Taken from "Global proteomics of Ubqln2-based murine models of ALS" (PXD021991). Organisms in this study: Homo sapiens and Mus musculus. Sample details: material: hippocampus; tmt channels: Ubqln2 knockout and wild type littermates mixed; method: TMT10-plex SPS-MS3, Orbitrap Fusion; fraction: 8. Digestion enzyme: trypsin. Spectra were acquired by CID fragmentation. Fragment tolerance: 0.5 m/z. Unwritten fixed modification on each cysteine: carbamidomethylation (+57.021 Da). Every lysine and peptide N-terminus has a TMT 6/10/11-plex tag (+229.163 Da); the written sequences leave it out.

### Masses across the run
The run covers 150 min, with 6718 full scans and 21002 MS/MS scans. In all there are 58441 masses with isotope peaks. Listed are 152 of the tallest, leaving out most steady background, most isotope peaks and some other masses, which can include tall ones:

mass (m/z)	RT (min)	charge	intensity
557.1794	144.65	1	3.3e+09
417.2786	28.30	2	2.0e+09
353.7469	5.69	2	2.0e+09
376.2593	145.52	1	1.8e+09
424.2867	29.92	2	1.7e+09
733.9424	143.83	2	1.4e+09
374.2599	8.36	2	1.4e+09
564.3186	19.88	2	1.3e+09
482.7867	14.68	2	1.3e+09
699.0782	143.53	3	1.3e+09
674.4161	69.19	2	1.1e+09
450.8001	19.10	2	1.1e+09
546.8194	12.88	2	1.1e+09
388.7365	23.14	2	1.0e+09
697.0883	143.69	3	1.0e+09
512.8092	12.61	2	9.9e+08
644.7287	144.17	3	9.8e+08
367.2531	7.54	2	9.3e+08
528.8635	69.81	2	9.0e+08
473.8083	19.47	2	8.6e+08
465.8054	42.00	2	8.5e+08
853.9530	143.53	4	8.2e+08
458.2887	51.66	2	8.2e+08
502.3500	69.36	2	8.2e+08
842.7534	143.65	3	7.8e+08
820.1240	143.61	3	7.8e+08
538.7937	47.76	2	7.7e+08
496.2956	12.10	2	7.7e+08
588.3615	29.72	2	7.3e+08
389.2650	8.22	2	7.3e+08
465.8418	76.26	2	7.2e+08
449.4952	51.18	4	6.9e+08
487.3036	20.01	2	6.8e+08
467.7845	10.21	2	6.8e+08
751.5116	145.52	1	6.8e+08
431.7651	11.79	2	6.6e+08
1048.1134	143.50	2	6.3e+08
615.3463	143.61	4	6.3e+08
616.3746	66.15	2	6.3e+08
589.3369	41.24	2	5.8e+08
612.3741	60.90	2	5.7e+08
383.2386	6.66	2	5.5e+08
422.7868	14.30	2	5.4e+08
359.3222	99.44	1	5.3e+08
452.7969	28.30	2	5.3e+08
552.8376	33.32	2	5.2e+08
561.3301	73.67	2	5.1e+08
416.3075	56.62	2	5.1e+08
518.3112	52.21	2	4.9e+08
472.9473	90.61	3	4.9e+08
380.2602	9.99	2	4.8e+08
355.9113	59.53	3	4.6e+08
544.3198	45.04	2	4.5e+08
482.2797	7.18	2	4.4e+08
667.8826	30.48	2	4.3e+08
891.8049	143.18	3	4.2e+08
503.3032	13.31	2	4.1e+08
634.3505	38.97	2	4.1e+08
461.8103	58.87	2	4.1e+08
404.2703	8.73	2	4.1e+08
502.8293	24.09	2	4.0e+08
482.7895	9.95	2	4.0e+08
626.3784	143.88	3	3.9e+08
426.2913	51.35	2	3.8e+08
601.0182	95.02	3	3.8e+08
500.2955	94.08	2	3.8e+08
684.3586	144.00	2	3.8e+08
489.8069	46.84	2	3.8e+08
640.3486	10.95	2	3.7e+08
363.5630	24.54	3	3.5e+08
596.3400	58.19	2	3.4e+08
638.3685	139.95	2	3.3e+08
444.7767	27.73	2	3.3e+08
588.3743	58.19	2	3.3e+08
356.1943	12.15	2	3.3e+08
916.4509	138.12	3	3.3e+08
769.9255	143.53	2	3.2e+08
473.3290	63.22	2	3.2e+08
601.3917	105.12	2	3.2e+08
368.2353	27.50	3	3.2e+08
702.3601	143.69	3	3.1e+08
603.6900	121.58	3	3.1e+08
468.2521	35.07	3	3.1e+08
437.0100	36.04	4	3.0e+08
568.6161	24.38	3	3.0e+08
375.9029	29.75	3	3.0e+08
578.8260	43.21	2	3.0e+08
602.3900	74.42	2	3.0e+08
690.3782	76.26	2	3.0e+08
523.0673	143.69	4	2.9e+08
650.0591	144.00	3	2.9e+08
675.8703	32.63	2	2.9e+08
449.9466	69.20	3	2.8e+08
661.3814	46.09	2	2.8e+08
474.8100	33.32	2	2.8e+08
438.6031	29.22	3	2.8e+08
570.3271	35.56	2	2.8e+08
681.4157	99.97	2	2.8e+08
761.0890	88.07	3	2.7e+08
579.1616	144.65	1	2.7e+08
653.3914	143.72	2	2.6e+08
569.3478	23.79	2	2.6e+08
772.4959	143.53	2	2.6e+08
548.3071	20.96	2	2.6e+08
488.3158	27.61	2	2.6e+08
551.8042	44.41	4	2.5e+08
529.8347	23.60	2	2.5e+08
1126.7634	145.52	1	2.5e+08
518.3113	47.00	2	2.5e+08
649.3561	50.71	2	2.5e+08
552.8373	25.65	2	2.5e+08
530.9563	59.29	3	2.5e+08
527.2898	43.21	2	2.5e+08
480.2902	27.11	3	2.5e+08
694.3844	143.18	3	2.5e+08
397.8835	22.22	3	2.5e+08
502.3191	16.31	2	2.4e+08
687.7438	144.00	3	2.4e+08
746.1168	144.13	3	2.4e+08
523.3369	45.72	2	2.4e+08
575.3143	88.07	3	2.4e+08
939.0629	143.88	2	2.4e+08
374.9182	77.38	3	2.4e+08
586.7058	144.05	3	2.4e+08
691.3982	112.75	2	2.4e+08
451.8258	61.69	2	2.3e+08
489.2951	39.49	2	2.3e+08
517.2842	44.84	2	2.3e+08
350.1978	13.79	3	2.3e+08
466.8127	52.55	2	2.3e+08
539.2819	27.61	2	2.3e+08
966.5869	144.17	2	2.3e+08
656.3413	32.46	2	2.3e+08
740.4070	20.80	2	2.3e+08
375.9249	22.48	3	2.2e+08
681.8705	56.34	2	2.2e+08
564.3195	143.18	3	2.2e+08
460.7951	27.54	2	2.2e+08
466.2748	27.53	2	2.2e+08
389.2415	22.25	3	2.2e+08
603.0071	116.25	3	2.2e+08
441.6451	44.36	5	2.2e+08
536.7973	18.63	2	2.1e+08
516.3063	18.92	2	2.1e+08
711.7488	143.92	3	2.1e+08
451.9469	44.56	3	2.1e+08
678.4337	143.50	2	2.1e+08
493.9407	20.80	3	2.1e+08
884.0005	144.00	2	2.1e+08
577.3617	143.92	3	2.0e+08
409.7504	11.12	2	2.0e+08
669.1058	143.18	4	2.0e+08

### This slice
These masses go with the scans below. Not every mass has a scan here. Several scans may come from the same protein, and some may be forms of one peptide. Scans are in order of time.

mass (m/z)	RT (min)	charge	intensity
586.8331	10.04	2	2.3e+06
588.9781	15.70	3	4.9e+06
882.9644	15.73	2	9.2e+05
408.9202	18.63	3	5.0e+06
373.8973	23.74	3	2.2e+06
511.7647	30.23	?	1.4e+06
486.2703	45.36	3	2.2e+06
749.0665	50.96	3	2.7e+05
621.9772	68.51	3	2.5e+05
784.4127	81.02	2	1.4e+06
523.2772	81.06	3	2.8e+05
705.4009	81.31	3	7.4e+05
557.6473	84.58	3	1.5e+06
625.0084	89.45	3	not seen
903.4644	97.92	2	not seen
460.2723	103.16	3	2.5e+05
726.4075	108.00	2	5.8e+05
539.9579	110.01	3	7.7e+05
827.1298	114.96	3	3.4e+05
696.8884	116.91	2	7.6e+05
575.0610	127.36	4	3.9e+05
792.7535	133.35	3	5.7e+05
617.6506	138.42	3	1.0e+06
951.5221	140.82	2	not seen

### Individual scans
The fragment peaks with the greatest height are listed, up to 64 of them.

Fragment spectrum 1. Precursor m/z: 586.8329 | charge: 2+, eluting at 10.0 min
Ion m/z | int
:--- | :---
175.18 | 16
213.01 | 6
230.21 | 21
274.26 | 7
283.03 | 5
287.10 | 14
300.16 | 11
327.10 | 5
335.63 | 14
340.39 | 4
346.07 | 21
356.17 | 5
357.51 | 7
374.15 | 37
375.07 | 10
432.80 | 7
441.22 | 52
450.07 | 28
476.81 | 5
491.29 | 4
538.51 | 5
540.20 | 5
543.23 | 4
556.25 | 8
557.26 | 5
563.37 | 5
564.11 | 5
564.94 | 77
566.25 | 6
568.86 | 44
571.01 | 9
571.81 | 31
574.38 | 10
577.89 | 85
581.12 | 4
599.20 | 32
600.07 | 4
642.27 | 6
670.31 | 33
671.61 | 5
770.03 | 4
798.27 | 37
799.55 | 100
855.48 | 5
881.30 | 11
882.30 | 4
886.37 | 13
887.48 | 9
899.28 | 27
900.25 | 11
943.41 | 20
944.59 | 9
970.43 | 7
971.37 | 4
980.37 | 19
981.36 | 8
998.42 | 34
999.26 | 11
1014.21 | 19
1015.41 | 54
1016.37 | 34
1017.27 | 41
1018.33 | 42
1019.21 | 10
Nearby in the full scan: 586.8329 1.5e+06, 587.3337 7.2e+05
Ion assignments: 175.18 y(1) +R | 274.26 y(2) +V | 574.38 y(5) +AQT | 799.55 y(7) +PQ | 886.37 y(8) +S | 287.10 b(1) +G | 374.15 b(2) +S | 599.20 b(4) +PQ | 670.31 b(5) +A | 798.27 b(6) +Q | 899.28 b(7) +T | 998.42 b(8) +V | 556.25 y(5)-H2O | 356.17 b(2)-H2O | 581.12 b(4)-H2O | 881.30 b(7)-H2O | 980.37 b(8)-H2O | 346.07 a(2) | 642.27 a(5) | 970.43 a(8) | 577.89 precursor-H2O^2 | 600.07 b(4) iso1 | 887.48 y(8) iso1 | 900.25 b(7) iso1 | 981.36 b(8)-H2O iso1 | 999.26 b(8) iso1
Ranked matches:
1. GSPQAQTVR (confident, 99%)
Protein: Isoform 12 of Potassium voltage-gated channel subfamily KQT member 2 (Kcnq2, Q9Z351-12) (or a close relative)

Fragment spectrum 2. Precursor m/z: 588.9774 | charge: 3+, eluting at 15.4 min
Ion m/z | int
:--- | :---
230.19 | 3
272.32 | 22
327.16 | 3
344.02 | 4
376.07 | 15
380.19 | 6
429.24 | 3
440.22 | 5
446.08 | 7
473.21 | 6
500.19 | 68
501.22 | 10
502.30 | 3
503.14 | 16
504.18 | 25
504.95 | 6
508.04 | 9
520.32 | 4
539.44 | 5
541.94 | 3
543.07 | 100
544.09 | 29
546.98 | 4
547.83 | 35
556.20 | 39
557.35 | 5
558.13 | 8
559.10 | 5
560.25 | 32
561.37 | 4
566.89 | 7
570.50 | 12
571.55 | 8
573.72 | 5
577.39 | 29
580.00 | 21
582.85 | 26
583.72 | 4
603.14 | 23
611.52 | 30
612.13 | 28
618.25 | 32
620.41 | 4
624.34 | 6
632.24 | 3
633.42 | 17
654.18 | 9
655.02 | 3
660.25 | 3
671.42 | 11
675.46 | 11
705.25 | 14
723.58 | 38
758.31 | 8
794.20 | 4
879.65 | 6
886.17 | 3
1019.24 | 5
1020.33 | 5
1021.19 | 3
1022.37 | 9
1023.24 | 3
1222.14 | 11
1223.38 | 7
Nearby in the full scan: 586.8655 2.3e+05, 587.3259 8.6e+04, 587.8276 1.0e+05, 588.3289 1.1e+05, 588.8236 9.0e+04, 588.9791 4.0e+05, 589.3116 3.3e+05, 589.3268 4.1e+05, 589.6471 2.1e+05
Ion assignments: 446.08 y(4) | 543.07 y(5) +P | 272.32 y(5)^2 | 671.42 y(6) +Q | 758.31 y(7) +S | 886.17 y(8) +Q | 508.04 y(9)^2 +Q | 556.20 y(10)^2 +P | 633.42 y(12)^2 +PG | 429.24 b(2) +QA | 500.19 b(3) +A | 376.07 b(6)^2 +PGP | 440.22 b(7)^2 +Q | 504.18 b(8)^2 +Q | 547.83 b(9)^2 +S | 611.52 b(10)^2 +Q | 603.14 b(10)-H2O^2 or b(10)-NH3^2 | 654.18 b(5) or y(6)-NH3 | 582.85 precursor-H2O^3 | 501.22 b(3) iso1 | 544.09 y(5) iso1
Ranked matches:
1. QAAPGPQQSQPPSSR (confident, 99%)
Protein: Protein bassoon (Bsn, O88737)

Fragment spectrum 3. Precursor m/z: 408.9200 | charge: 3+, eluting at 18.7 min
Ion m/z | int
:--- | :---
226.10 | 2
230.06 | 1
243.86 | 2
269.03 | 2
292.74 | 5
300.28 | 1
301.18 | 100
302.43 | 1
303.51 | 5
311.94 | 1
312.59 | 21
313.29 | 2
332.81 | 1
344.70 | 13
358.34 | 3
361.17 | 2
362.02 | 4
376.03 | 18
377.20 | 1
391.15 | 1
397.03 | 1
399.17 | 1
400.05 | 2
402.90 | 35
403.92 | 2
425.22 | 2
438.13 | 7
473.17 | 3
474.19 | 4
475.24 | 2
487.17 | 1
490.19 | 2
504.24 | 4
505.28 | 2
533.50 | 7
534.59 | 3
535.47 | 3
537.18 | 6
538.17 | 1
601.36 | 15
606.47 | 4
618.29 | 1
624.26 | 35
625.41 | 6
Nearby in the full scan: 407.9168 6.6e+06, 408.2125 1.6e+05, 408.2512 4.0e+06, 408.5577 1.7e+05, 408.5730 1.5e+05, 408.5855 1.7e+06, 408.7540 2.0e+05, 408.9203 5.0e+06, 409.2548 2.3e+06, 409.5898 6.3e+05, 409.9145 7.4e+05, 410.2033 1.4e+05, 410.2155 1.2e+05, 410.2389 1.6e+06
Ion assignments: 376.03 y(1) +K | 504.24 y(2) +Q | 601.36 y(3) +P | 344.70 y(4)^2 +S | 301.18 b(1) +A | 438.13 b(2) +H | 537.18 b(3) +V | 624.26 b(4) +S | 312.59 b(4)^2 | 361.17 b(5)^2 +P | 402.90 precursor-H2O^3 | 377.20 y(1) iso1 | 538.17 b(3) iso1 | 625.41 b(4) iso1
Ranked matches:
1. AHVSPQK (confident, 99%)
Protein: Protein bassoon (Bsn, O88737)

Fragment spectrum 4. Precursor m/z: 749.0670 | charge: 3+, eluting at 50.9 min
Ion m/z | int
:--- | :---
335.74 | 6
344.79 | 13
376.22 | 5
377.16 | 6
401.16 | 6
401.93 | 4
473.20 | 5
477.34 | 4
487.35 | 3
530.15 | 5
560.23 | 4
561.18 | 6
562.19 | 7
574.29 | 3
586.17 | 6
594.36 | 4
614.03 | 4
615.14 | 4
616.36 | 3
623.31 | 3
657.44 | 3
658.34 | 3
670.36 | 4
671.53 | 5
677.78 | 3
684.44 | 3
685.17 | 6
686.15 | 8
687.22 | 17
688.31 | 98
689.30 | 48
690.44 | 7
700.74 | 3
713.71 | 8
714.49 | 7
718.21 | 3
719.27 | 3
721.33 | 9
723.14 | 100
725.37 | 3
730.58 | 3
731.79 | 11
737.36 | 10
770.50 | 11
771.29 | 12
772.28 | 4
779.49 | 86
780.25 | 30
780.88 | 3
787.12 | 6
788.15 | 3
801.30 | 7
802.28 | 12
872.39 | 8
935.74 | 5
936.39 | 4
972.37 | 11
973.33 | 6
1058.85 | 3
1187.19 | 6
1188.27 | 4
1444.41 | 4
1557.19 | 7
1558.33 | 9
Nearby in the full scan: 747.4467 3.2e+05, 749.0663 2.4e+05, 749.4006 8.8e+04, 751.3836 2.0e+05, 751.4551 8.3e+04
Ion assignments: 376.22 y(1) +K | 477.34 y(2) +T | 688.31 y(4) +PN | 344.79 y(4)^2 | 801.30 y(5) +L | 401.16 y(5)^2 | 872.39 y(6) +A | 686.15 b(5) | 972.37 b(8) +TGQ | 687.22 b(12)^2 | 723.14 b(13)^2 +A | 779.49 b(14)^2 +L | 574.29 y(3)-NH3 | 670.36 y(4)-H2O | 771.29 y(13)-H2O^2 | 713.71 b(13)-H2O^2 | 770.50 b(14)-H2O^2 | 721.33 y(12)-NH3^2 or y(12)-H2O^2 | 689.30 y(4) iso1 | 973.33 b(8) iso1
Ranked matches:
1. EGAQATGQSQGEALPNTK (confident, 99%)
Protein: Armadillo repeat containing, X-linked 4 (Armcx4, E9PWM3)

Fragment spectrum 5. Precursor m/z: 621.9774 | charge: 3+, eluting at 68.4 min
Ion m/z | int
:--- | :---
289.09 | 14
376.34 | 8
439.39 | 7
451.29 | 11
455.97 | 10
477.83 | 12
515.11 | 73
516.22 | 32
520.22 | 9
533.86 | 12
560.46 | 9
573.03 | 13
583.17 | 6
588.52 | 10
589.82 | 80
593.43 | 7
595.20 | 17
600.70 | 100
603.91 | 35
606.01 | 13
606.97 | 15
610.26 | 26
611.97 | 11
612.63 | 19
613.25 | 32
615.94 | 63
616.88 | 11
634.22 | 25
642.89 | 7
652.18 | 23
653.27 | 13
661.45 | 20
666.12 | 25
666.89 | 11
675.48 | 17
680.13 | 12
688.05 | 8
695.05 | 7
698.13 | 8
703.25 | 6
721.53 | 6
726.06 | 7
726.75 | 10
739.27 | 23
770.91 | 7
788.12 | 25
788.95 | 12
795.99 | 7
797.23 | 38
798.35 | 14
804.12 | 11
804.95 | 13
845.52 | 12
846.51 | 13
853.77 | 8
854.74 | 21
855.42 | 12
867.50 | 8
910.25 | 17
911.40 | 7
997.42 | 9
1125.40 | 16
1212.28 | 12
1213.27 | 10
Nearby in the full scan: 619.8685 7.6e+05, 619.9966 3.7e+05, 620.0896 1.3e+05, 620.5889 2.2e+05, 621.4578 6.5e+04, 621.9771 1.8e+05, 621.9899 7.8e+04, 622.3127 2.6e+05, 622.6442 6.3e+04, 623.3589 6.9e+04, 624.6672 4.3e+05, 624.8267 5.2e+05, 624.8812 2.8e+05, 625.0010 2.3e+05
Ion assignments: 289.09 y(2) +NR | 515.11 y(4) +PE | 652.18 y(5) +H | 739.27 y(6) +S | 477.83 y(8)^2 +SQ | 680.13 y(11)^2 +EYL | 634.22 b(4) | 797.23 b(5) +Y | 910.25 b(6) +L | 997.42 b(7) +S | 1125.40 b(8) +Q | 675.48 b(10)^2 +SH | 788.12 b(12)^2 +PE | 845.52 b(13)^2 +N | 516.22 y(4) iso1 | 653.27 y(5) iso1 | 798.35 b(5) iso1 | 911.40 b(6) iso1
Ranked matches:
1. AFGEYLSQSHPENR (confident, 99%)
Protein: NMDA receptor synaptonuclear signaling and neuronal migration factor (Nsmf, Q99NF2)

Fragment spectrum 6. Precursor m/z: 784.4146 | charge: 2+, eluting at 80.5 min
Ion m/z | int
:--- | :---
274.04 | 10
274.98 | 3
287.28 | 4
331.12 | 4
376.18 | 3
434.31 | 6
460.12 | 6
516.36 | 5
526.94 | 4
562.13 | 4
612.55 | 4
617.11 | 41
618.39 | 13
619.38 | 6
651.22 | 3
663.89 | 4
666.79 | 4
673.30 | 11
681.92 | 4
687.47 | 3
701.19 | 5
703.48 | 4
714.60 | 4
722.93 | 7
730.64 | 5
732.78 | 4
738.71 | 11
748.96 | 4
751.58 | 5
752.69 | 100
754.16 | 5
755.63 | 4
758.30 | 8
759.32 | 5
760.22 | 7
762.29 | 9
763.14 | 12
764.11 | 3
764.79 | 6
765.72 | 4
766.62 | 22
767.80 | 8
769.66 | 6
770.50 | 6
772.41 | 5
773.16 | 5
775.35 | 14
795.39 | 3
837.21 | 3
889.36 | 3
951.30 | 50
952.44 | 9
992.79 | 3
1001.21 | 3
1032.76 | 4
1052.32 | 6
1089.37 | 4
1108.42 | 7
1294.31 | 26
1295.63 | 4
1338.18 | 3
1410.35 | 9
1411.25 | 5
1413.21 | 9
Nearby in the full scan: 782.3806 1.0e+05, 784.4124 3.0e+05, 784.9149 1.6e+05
Ion assignments: 274.04 y(2) +VR | 617.11 y(5) +TLE | 1108.42 y(9) | 331.12 b(1) +T | 460.12 b(2) +E | 673.30 b(4) +VN | 951.30 b(6) +YD | 1052.32 b(7) +T | 1294.31 b(9) +LE | 775.35 precursor-H2O^2 | 952.44 b(6) iso1
Ranked matches:
1. TEVNYDTLEVR (probable, 95%)
Protein: CUB and sushi domain-containing protein 1 (Csmd1, Q923L3) (or a close relative)

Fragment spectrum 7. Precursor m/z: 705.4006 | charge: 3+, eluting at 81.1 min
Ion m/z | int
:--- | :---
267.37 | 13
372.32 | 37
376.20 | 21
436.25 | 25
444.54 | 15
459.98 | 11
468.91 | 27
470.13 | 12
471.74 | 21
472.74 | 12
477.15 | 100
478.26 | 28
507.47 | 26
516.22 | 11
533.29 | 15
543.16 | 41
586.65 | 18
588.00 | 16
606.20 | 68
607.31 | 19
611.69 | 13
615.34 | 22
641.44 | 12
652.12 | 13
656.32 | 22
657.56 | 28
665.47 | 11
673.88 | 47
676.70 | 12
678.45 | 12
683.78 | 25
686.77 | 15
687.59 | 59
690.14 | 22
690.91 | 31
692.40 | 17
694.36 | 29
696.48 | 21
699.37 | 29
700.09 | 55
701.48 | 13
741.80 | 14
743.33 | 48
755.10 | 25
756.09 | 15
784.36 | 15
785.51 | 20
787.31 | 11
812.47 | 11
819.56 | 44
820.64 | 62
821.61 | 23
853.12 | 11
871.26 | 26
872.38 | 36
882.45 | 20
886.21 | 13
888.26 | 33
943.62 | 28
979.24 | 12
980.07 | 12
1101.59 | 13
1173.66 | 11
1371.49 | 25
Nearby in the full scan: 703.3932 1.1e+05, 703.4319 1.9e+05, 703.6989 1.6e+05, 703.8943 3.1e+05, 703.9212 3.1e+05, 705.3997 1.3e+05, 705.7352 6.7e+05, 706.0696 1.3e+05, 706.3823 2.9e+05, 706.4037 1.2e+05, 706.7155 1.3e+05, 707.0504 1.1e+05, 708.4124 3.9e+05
Ion assignments: 376.20 y(1) +K | 477.15 y(2) +T | 606.20 y(3) +E | 743.33 y(4) +H | 372.32 y(4)^2 | 871.26 y(6) +GA | 436.25 y(6)^2 | 471.74 y(7)^2 +A | 507.47 y(8)^2 +A | 615.34 y(10)^2 +SE | 543.16 b(3) +TLV | 656.32 b(4) +L | 784.36 b(5) +Q | 1101.59 b(8) +TSE | 586.65 b(9)^2 +A | 1371.49 b(12) +AGA | 686.77 b(12)^2 | 755.10 b(13)^2 +H | 819.56 b(14)^2 +E | 699.37 precursor-H2O^3 | 478.26 y(2) iso1 | 607.31 y(3) iso1
Ranked matches:
1. TLVLQTSEAAGAHETK (confident, 99%)
Protein: E3 ubiquitin-protein ligase TRIM9 (Trim9, Q8C7M3)

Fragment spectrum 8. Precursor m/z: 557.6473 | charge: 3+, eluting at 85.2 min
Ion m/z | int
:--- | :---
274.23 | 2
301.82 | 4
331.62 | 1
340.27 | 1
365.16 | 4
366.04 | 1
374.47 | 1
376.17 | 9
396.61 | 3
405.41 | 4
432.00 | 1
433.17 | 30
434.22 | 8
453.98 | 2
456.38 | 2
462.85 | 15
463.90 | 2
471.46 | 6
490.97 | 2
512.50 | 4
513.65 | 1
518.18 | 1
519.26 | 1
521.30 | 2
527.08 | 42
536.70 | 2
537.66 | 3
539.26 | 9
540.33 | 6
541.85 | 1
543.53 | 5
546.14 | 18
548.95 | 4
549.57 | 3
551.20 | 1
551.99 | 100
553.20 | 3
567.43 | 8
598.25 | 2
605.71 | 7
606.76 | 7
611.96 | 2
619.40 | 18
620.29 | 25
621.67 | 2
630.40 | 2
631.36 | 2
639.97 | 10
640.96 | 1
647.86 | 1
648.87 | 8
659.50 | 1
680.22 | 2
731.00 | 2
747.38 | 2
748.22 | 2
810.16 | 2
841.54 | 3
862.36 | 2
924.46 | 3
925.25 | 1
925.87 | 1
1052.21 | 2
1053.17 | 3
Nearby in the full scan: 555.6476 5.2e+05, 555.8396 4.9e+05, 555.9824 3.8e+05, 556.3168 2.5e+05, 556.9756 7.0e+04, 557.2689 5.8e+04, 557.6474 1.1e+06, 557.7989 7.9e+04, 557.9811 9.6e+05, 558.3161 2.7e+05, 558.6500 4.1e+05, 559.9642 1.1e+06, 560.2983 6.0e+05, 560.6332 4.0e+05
Ion assignments: 376.17 y(1) +K | 433.17 y(2) +G | 619.40 y(3) +W | 747.38 y(4) +Q | 680.22 b(4) | 405.41 b(5)^2 +E | 924.46 b(6) +D | 462.85 b(6)^2 | 527.08 b(7)^2 +Q | 620.29 b(8)^2 +W | 551.99 precursor-H2O^3 | 434.22 y(2) iso1
Ranked matches:
1. VHLTEDQWGK (probable, 95%)
Protein: E3 ubiquitin-protein ligase TRIM9 (Trim9, Q8C7M3)

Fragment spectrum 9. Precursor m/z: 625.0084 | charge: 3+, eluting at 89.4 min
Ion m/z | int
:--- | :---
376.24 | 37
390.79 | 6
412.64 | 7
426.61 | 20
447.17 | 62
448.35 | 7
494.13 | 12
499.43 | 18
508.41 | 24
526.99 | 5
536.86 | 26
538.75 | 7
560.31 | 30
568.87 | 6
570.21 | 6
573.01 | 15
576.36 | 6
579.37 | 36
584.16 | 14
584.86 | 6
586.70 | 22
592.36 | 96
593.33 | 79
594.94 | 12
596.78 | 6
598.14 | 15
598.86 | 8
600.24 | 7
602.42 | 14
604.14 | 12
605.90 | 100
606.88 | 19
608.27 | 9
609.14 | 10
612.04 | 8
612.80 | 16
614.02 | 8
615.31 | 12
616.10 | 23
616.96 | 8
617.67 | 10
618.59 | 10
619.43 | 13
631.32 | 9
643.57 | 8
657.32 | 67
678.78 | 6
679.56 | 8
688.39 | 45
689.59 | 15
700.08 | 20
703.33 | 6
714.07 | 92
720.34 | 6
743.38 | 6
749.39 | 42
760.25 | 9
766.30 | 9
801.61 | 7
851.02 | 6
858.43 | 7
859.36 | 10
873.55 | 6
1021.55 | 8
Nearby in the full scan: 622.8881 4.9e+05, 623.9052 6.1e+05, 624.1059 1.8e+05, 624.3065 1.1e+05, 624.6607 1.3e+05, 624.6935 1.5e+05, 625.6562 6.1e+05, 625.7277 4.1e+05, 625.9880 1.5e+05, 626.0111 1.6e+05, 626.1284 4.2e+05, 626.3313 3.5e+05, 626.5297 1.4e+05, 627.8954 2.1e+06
Ion assignments: 376.24 y(1) +K | 447.17 y(2) +A | 560.31 y(3) +L | 631.32 y(4) +A | 688.39 y(5) +G | 801.61 y(6) +I | 858.43 y(7) +G | 1021.55 y(8) +Y | 604.14 y(10)^2 +NA | 426.61 b(5)^2 | 508.41 b(6)^2 +Y | 536.86 b(7)^2 +G | 657.32 b(10)^2 +IGA | 714.07 b(11)^2 +L | 749.39 b(12)^2 +A | 573.01 b(9)-H3PO4^2 | 612.80 b(9)-H2O^2 | 608.27 b(10)-H3PO4^2 | 592.36 precursor-H3PO4^3 | 448.35 y(2) iso1
Ranked matches:
1. RNS(+79.97)NAYGIGALAK (possible, 40%)
2. RNSNAY(+79.97)GIGALAK (unlikely, 20%)
The fragments leave the site open.
Protein: Isoform 2 of Protein FAM131B (Fam131b, Q3TY60-2) (or a close relative), if the peptide is right

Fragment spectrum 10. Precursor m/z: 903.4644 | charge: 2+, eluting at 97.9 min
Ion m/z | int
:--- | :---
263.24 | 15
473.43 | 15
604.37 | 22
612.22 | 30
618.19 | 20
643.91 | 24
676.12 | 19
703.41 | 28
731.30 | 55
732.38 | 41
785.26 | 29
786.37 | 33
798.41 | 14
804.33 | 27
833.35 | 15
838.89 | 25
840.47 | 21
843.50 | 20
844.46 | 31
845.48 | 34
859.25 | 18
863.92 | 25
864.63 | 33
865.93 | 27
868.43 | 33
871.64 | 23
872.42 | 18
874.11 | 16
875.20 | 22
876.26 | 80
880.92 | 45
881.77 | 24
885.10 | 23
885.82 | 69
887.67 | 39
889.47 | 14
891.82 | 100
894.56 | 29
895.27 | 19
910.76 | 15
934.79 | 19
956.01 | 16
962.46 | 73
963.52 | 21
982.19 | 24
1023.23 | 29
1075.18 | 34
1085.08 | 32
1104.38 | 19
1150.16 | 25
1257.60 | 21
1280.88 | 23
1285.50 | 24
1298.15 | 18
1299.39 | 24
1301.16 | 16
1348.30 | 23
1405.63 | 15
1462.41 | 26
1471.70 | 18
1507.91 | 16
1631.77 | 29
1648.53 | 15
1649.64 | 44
Ion assignments: 804.33 y(6) | 962.46 y(8) +SA | 618.19 b(3) +DLC | 844.46 b(5) +II | 1471.70 b(11) | 1631.77 b(12) +C | 703.41 a(4) | 731.30 b(4) or y(12)^2 | 894.56 precursor-H2O^2 | 963.52 y(8) iso1
Ranked matches:
1. DLCIISAQNVQCR (confident, 99%)
Protein: MKIAA0297 protein (Tecpr2, Q6ZQE1)

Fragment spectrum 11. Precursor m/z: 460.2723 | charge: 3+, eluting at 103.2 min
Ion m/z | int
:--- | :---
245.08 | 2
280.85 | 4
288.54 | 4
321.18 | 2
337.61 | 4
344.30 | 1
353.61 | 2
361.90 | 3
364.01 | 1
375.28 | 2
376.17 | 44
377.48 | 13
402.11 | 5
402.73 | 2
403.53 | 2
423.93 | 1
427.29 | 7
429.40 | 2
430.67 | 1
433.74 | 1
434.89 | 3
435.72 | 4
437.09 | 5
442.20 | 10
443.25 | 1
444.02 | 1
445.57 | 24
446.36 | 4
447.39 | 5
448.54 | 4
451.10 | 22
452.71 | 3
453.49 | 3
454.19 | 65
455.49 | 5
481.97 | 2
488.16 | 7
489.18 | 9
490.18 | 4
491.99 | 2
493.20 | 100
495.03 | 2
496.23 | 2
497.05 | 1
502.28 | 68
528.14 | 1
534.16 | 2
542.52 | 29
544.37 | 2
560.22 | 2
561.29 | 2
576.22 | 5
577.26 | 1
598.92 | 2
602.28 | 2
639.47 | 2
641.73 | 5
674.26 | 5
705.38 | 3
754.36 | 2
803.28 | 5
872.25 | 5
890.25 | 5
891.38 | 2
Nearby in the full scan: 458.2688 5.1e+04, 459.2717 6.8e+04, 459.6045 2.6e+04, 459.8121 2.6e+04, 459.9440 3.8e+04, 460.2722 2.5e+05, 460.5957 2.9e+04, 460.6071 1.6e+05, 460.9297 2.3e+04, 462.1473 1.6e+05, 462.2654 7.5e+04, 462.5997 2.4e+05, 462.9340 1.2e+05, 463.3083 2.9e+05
Ion assignments: 376.17 y(1) +K | 576.22 y(3) +EA | 705.38 y(4) +E | 561.29 b(3) +FSP | 674.26 b(4) +I | 337.61 b(4)^2 | 803.28 b(5) +E | 402.11 b(5)^2 | 502.28 b(7)^2 or y(7)^2 | 454.19 precursor-H2O^3 | 577.26 y(3) iso1
Ranked matches:
1. FSPIEEAK (likely, 75%)
2. AEIMESIK (unlikely, 5%)
Different peptides fit this precursor.
Protein: Protein bassoon (Bsn, O88737), if the peptide is right

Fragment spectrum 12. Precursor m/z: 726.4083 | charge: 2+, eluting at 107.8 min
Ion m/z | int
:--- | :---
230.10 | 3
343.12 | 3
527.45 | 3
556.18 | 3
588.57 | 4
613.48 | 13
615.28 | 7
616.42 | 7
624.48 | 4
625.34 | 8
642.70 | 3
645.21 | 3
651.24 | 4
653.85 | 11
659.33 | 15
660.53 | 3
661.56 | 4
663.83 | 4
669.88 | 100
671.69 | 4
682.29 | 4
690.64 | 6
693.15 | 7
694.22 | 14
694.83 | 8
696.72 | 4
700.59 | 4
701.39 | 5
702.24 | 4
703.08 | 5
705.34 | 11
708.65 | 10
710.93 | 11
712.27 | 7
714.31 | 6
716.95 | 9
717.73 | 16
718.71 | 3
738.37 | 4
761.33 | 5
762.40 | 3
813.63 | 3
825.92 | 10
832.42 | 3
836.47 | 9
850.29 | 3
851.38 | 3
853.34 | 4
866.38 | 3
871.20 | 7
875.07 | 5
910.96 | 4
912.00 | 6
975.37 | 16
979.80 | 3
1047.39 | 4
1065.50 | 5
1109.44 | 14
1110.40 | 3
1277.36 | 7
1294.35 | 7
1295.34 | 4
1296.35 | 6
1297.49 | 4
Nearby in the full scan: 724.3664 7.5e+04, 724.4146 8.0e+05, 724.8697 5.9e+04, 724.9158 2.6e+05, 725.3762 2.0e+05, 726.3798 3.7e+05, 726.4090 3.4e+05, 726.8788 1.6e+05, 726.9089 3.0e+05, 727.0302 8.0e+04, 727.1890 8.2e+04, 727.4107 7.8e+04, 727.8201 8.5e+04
Ion assignments: 836.47 y(8) | 1109.44 y(11) +GSE | 343.12 b(1) +I | 850.29 b(6) | 1065.50 b(9) +AGS | 832.42 b(6)-H2O | 1047.39 b(9)-H2O | 1110.40 y(11) iso1
Ranked matches:
1. IGSEFSAGSIVR (probable, 90%)
Protein: CUB and sushi domain-containing protein 1 (Csmd1, Q923L3)

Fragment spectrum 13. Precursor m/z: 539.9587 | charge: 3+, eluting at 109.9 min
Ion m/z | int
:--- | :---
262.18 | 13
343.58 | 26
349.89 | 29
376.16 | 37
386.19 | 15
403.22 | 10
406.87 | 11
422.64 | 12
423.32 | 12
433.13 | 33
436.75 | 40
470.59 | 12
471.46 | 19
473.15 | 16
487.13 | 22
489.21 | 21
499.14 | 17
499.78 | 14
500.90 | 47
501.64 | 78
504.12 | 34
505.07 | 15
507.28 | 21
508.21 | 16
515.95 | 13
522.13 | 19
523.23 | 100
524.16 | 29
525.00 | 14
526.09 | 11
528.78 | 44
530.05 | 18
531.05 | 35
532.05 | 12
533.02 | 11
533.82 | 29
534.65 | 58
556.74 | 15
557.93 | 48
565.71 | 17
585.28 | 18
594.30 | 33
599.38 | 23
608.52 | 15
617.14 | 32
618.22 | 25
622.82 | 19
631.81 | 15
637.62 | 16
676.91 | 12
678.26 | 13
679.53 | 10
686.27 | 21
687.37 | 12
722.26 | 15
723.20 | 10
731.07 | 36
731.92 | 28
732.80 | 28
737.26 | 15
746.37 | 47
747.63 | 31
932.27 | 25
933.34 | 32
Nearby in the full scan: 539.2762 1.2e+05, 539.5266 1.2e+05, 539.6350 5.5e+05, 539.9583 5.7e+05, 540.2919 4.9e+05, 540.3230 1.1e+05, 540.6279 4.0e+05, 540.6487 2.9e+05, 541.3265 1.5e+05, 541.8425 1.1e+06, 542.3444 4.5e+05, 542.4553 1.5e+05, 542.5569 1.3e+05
Ion assignments: 403.22 y(3) +IDR | 504.12 y(4) +T | 746.37 y(6) +EL | 932.27 y(7) +W | 386.19 b(2) +GV | 523.23 b(3) +H | 262.18 b(3)^2 | 686.27 b(4) +Y | 343.58 b(4)^2 | 436.75 b(5)^2 +W | 501.64 b(6)^2 +E | 557.93 b(7)^2 +L | 722.26 b(10)^2 +TID | 487.13 y(4)-NH3 | 617.14 y(5) or y(9)^2 | 505.07 y(4) iso1 | 524.16 b(3) iso1 | 687.37 b(4) iso1
Ranked matches:
1. GVHYWELTIDR (confident, 99%)
Protein: E3 ubiquitin-protein ligase TRIM9 (Trim9, Q8C7M3)

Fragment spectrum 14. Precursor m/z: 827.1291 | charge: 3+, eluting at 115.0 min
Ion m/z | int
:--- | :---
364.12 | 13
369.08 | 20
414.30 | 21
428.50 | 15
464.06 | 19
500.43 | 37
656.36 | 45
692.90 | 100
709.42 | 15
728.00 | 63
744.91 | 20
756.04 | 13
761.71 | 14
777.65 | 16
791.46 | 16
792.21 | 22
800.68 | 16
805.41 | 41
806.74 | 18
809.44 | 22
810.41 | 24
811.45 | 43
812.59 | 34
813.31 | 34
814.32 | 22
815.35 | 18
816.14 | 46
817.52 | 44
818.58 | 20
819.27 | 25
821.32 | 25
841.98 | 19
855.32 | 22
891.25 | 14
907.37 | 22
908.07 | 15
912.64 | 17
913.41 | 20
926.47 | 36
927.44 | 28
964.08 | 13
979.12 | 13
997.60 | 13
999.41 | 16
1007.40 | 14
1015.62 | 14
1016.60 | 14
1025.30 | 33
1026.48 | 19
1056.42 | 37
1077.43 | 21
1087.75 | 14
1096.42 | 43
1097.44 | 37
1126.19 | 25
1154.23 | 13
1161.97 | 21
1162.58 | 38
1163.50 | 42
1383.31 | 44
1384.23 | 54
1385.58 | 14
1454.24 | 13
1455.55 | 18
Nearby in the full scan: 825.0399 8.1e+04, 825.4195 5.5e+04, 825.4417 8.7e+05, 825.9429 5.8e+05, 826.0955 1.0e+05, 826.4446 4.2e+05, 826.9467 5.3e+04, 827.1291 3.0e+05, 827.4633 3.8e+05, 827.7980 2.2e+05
Ion assignments: 369.08 y(3) +PPR | 813.31 y(5) +SK | 999.41 y(6) +W | 500.43 y(6)^2 | 728.00 y(11)^2 | 777.65 y(12)^2 +V | 912.64 y(15)^2 +AQA | 1077.43 y(18)^2 +SLE | 656.36 b(4) | 855.32 b(6) +AQ | 926.47 b(7) +A | 1025.30 b(8) +V | 1096.42 b(9) +A | 1056.42 b(16)^2 | 1007.40 b(8)-H2O | 821.32 precursor-H2O^3 | 814.32 y(5) iso1 | 1026.48 b(8) iso1 | 1097.44 b(9) iso1
Ranked matches:
1. PSLEAQAVAPSAEWSKPPR (confident, 99%)
Protein: Protein bassoon (Bsn, O88737)

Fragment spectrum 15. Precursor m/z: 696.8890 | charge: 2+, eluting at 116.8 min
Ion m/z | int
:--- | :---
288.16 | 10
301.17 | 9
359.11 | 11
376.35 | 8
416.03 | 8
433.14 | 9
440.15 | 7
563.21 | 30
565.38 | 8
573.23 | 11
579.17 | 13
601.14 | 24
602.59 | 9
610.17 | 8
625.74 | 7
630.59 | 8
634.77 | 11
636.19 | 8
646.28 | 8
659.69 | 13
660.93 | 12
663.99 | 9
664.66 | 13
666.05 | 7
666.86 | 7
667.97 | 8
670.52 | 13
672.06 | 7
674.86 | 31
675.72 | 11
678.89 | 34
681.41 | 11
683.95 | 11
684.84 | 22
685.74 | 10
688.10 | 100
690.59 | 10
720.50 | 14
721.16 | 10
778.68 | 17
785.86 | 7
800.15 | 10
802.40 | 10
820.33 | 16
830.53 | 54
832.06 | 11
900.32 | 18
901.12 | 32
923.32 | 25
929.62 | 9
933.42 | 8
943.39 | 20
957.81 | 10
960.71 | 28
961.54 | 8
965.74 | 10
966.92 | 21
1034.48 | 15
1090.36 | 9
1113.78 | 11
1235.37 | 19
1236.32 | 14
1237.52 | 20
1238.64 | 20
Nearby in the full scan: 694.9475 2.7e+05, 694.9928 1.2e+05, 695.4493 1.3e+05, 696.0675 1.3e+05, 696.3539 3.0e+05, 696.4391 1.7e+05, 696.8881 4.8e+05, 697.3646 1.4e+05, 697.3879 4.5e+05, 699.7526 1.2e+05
Ion assignments: 563.21 y(4) | 820.33 y(6) +QE | 933.42 y(7) +L | 1034.48 y(8) +T | 359.11 b(1) +E | 573.23 b(3) +TL | 830.53 b(5) +QE | 943.39 b(6) +I | 433.14 y(3)-NH3 | 802.40 a(5) or y(6)-H2O | 688.10 precursor-H2O^2
Ranked matches:
1. ETLQEIFQR (confident, 99%)
Protein: Josephin-1 (Josd1, Q9DBJ6)

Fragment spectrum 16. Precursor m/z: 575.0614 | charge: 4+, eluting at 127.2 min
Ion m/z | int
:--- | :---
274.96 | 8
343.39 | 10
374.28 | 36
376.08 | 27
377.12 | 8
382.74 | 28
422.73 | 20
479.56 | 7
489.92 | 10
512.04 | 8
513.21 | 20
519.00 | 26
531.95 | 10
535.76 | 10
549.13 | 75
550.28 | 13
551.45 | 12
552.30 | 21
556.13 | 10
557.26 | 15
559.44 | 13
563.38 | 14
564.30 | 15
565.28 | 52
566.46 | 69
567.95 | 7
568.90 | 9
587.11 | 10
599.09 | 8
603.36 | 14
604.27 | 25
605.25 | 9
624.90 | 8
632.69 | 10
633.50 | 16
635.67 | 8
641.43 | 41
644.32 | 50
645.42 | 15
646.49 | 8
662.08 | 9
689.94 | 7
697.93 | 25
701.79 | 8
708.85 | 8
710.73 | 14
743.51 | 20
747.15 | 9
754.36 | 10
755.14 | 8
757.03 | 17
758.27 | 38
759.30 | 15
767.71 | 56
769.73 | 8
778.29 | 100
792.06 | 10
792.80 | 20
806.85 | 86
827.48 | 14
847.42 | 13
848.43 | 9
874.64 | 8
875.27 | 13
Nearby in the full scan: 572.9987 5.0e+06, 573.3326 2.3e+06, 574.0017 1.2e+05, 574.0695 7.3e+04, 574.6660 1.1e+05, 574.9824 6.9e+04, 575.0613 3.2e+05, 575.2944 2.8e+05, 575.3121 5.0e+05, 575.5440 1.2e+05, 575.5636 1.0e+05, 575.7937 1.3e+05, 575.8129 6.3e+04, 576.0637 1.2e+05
Ion assignments: 549.13 y(4) | 274.96 y(4)^2 | 633.50 y(10)^2 | 697.93 y(11)^2 +E | 778.29 y(12)^2 +C | 827.48 y(13)^2 +V | 513.21 b(3) +LLG | 743.51 b(5) +MV | 566.46 b(8)^2 +CEV | 757.03 b(11)^2 +RPQ | 806.85 b(12)^2 +V | 644.32 b(4) or b(9)^2 | 550.28 y(4) iso1
Ranked matches:
1. LLGMVCEVRPQVHPNYR (confident, 99%)
Protein: V-type proton ATPase subunit G 2 (Atp6v1g2, Q9WTT4)

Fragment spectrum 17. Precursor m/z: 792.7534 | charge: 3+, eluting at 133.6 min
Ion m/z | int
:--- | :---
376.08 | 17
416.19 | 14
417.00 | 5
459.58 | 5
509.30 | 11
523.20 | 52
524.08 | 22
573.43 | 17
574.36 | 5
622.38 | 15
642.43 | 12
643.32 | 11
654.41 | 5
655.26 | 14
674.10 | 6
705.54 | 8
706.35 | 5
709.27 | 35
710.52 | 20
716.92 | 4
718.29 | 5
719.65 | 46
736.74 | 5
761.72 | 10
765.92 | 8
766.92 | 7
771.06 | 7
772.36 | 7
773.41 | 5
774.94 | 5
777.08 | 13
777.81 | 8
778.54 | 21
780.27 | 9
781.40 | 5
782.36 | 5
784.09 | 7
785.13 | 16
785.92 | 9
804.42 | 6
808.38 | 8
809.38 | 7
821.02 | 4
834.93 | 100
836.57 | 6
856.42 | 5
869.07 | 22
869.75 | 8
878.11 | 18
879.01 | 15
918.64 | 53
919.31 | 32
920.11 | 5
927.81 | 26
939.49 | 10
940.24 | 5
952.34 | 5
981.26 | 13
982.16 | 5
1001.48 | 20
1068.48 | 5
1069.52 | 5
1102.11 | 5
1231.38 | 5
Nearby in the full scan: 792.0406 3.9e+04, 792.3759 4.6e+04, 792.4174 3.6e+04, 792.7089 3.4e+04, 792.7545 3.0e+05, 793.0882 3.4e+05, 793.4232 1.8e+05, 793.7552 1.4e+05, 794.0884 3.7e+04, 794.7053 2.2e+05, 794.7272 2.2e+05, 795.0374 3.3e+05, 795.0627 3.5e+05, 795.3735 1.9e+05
Ion assignments: 376.08 y(1) +K | 523.20 y(2) +F | 622.38 y(3) +V | 709.27 y(4) +S | 808.38 y(5) +V | 939.49 y(6) +M | 1068.48 y(7) +E | 952.34 y(15)^2 | 981.26 y(16)^2 +G | 416.19 b(2) +AD | 804.42 b(6) | 509.30 b(9)^2 +GGV | 573.43 b(10)^2 +Q | 655.26 b(11)^2 +Y | 719.65 b(12)^2 +E | 785.13 b(13)^2 +M | 878.11 b(15)^2 +VS | 927.81 b(16)^2 +V | 1001.48 b(17)^2 +F | 710.52 b(12)-H2O^2 | 869.07 b(15)-H2O^2 | 918.64 b(16)-H2O^2 or b(8) | 524.08 y(2) iso1
Ranked matches:
1. ADGPPHGGVQYEMVSVFK (confident, 99%)
Protein: Plexin-A2 (Plxna2, P70207)

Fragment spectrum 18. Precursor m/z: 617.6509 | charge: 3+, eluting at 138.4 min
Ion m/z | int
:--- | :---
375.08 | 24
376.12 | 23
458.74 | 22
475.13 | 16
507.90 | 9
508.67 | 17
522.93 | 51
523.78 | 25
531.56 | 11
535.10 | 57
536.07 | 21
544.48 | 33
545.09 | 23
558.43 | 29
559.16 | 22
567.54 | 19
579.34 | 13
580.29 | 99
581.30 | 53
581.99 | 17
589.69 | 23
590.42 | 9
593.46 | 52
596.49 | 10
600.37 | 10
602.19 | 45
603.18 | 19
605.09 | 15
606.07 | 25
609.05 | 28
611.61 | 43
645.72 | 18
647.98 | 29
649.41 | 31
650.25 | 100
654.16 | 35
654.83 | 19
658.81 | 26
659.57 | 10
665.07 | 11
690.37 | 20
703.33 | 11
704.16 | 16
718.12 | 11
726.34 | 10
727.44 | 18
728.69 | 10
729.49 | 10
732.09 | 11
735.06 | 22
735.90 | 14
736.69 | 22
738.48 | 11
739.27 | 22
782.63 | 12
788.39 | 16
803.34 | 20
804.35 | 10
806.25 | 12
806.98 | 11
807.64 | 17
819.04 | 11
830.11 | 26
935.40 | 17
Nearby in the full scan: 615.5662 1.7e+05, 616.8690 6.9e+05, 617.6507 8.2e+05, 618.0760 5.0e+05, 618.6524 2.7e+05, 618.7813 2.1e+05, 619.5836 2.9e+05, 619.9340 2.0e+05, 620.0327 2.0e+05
Ion assignments: 375.08 y(3) +SLR | 535.10 y(4) +C | 735.06 y(6) +SL | 806.25 y(7) +A | 935.40 y(8) +E | 704.16 b(4) | 803.34 b(5) +V | 522.93 b(7)^2 +LE | 602.19 b(9)^2 +AS | 658.81 b(10)^2 +L | 593.46 b(9)-H2O^2 | 611.61 precursor-H2O^3 | 536.07 y(4) iso1 | 804.35 b(5) iso1
Ranked matches:
1. EETDVLEASLCSLR (confident, 99%)
Protein: Rab GTPase-binding effector protein 2 (Rabep2, Q91WG2)

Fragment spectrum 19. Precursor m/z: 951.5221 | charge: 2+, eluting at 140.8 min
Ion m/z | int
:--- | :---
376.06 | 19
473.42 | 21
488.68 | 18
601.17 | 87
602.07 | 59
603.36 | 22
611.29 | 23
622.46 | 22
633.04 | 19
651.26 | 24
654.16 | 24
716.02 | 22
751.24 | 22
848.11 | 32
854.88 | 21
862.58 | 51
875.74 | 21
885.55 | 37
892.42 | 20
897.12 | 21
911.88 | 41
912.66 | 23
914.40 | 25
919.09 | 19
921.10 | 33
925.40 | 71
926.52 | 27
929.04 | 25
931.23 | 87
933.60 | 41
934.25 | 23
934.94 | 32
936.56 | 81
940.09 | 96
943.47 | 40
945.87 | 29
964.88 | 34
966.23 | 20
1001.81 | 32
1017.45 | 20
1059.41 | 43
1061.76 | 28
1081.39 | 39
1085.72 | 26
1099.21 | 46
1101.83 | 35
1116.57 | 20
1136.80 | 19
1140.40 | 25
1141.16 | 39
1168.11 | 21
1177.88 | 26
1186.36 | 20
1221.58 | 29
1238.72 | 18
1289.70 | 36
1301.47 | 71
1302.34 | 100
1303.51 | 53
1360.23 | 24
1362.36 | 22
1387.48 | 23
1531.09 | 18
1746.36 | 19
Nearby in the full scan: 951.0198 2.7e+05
Ion assignments: 716.02 y(7) | 931.23 y(9) +QS | 1059.41 y(10) +Q | 1186.36 b(6) | 622.46 b(7)^2 +G | 1081.39 b(5)-H2O
Ranked matches:
1. KQQQQSGGWGSPR (probable, 90%)
Protein: Leucine-rich repeat and calponin homology domain-containing protein 4 (Lrch4, Q921G6)

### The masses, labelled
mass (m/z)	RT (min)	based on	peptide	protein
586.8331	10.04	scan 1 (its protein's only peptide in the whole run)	GSPQAQTVR	Kcnq2 (or a close relative) (rests on one peptide)
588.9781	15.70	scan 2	QAAPGPQQSQPPSSR	Bsn
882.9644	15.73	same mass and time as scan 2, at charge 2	QAAPGPQQSQPPSSR	Bsn
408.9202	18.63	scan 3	AHVSPQK	Bsn
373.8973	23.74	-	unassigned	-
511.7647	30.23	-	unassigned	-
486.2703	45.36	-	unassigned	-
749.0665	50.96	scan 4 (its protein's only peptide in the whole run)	EGAQATGQSQGEALPNTK	Armcx4 (rests on one peptide)
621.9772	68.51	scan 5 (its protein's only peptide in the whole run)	AFGEYLSQSHPENR	Nsmf (rests on one peptide)
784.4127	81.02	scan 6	TEVNYDTLEVR	Csmd1 (or a close relative)
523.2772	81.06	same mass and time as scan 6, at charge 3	TEVNYDTLEVR	Csmd1 (or a close relative)
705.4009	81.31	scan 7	TLVLQTSEAAGAHETK	Trim9
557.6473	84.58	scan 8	VHLTEDQWGK	Trim9
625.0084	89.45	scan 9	RNS(+79.97)NAYGIGALAK (only a guess)	Fam131b (or a close relative), if the peptide is right
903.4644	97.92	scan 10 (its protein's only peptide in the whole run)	DLCIISAQNVQCR	Tecpr2 (rests on one peptide)
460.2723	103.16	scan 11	FSPIEEAK (uncertain)	Bsn, if the peptide is right
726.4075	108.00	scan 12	IGSEFSAGSIVR	Csmd1
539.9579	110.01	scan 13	GVHYWELTIDR	Trim9
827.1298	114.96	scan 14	PSLEAQAVAPSAEWSKPPR	Bsn
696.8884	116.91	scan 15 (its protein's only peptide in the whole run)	ETLQEIFQR	Josd1 (rests on one peptide)
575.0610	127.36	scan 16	LLGMVCEVRPQVHPNYR	Atp6v1g2
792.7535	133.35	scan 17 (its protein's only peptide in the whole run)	ADGPPHGGVQYEMVSVFK	Plxna2 (rests on one peptide)
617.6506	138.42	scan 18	EETDVLEASLCSLR	Rabep2
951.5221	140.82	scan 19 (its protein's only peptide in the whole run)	KQQQQSGGWGSPR	Lrch4 (rests on one peptide)

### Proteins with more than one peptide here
- Scans 2, 3 and 14: 3 peptides of Protein bassoon (Bsn, O88737). These scans cover residues 746-764, 2829-2835 and 3760-3774 of its 3942 residues. Scan 11 may belong here too.
- Scans 6 and 12: 2 peptides of CUB and sushi domain-containing protein 1 (Csmd1, Q923L3). These scans cover residues 805-815 and 1753-1764 of its 3564 residues. 1 of the peptides could also come from a close relative.
- Scans 7, 8 and 13: 3 peptides of E3 ubiquitin-protein ligase TRIM9 (Trim9, Q8C7M3). These scans cover residues 393-402, 527-542 and 673-683 of its 817 residues.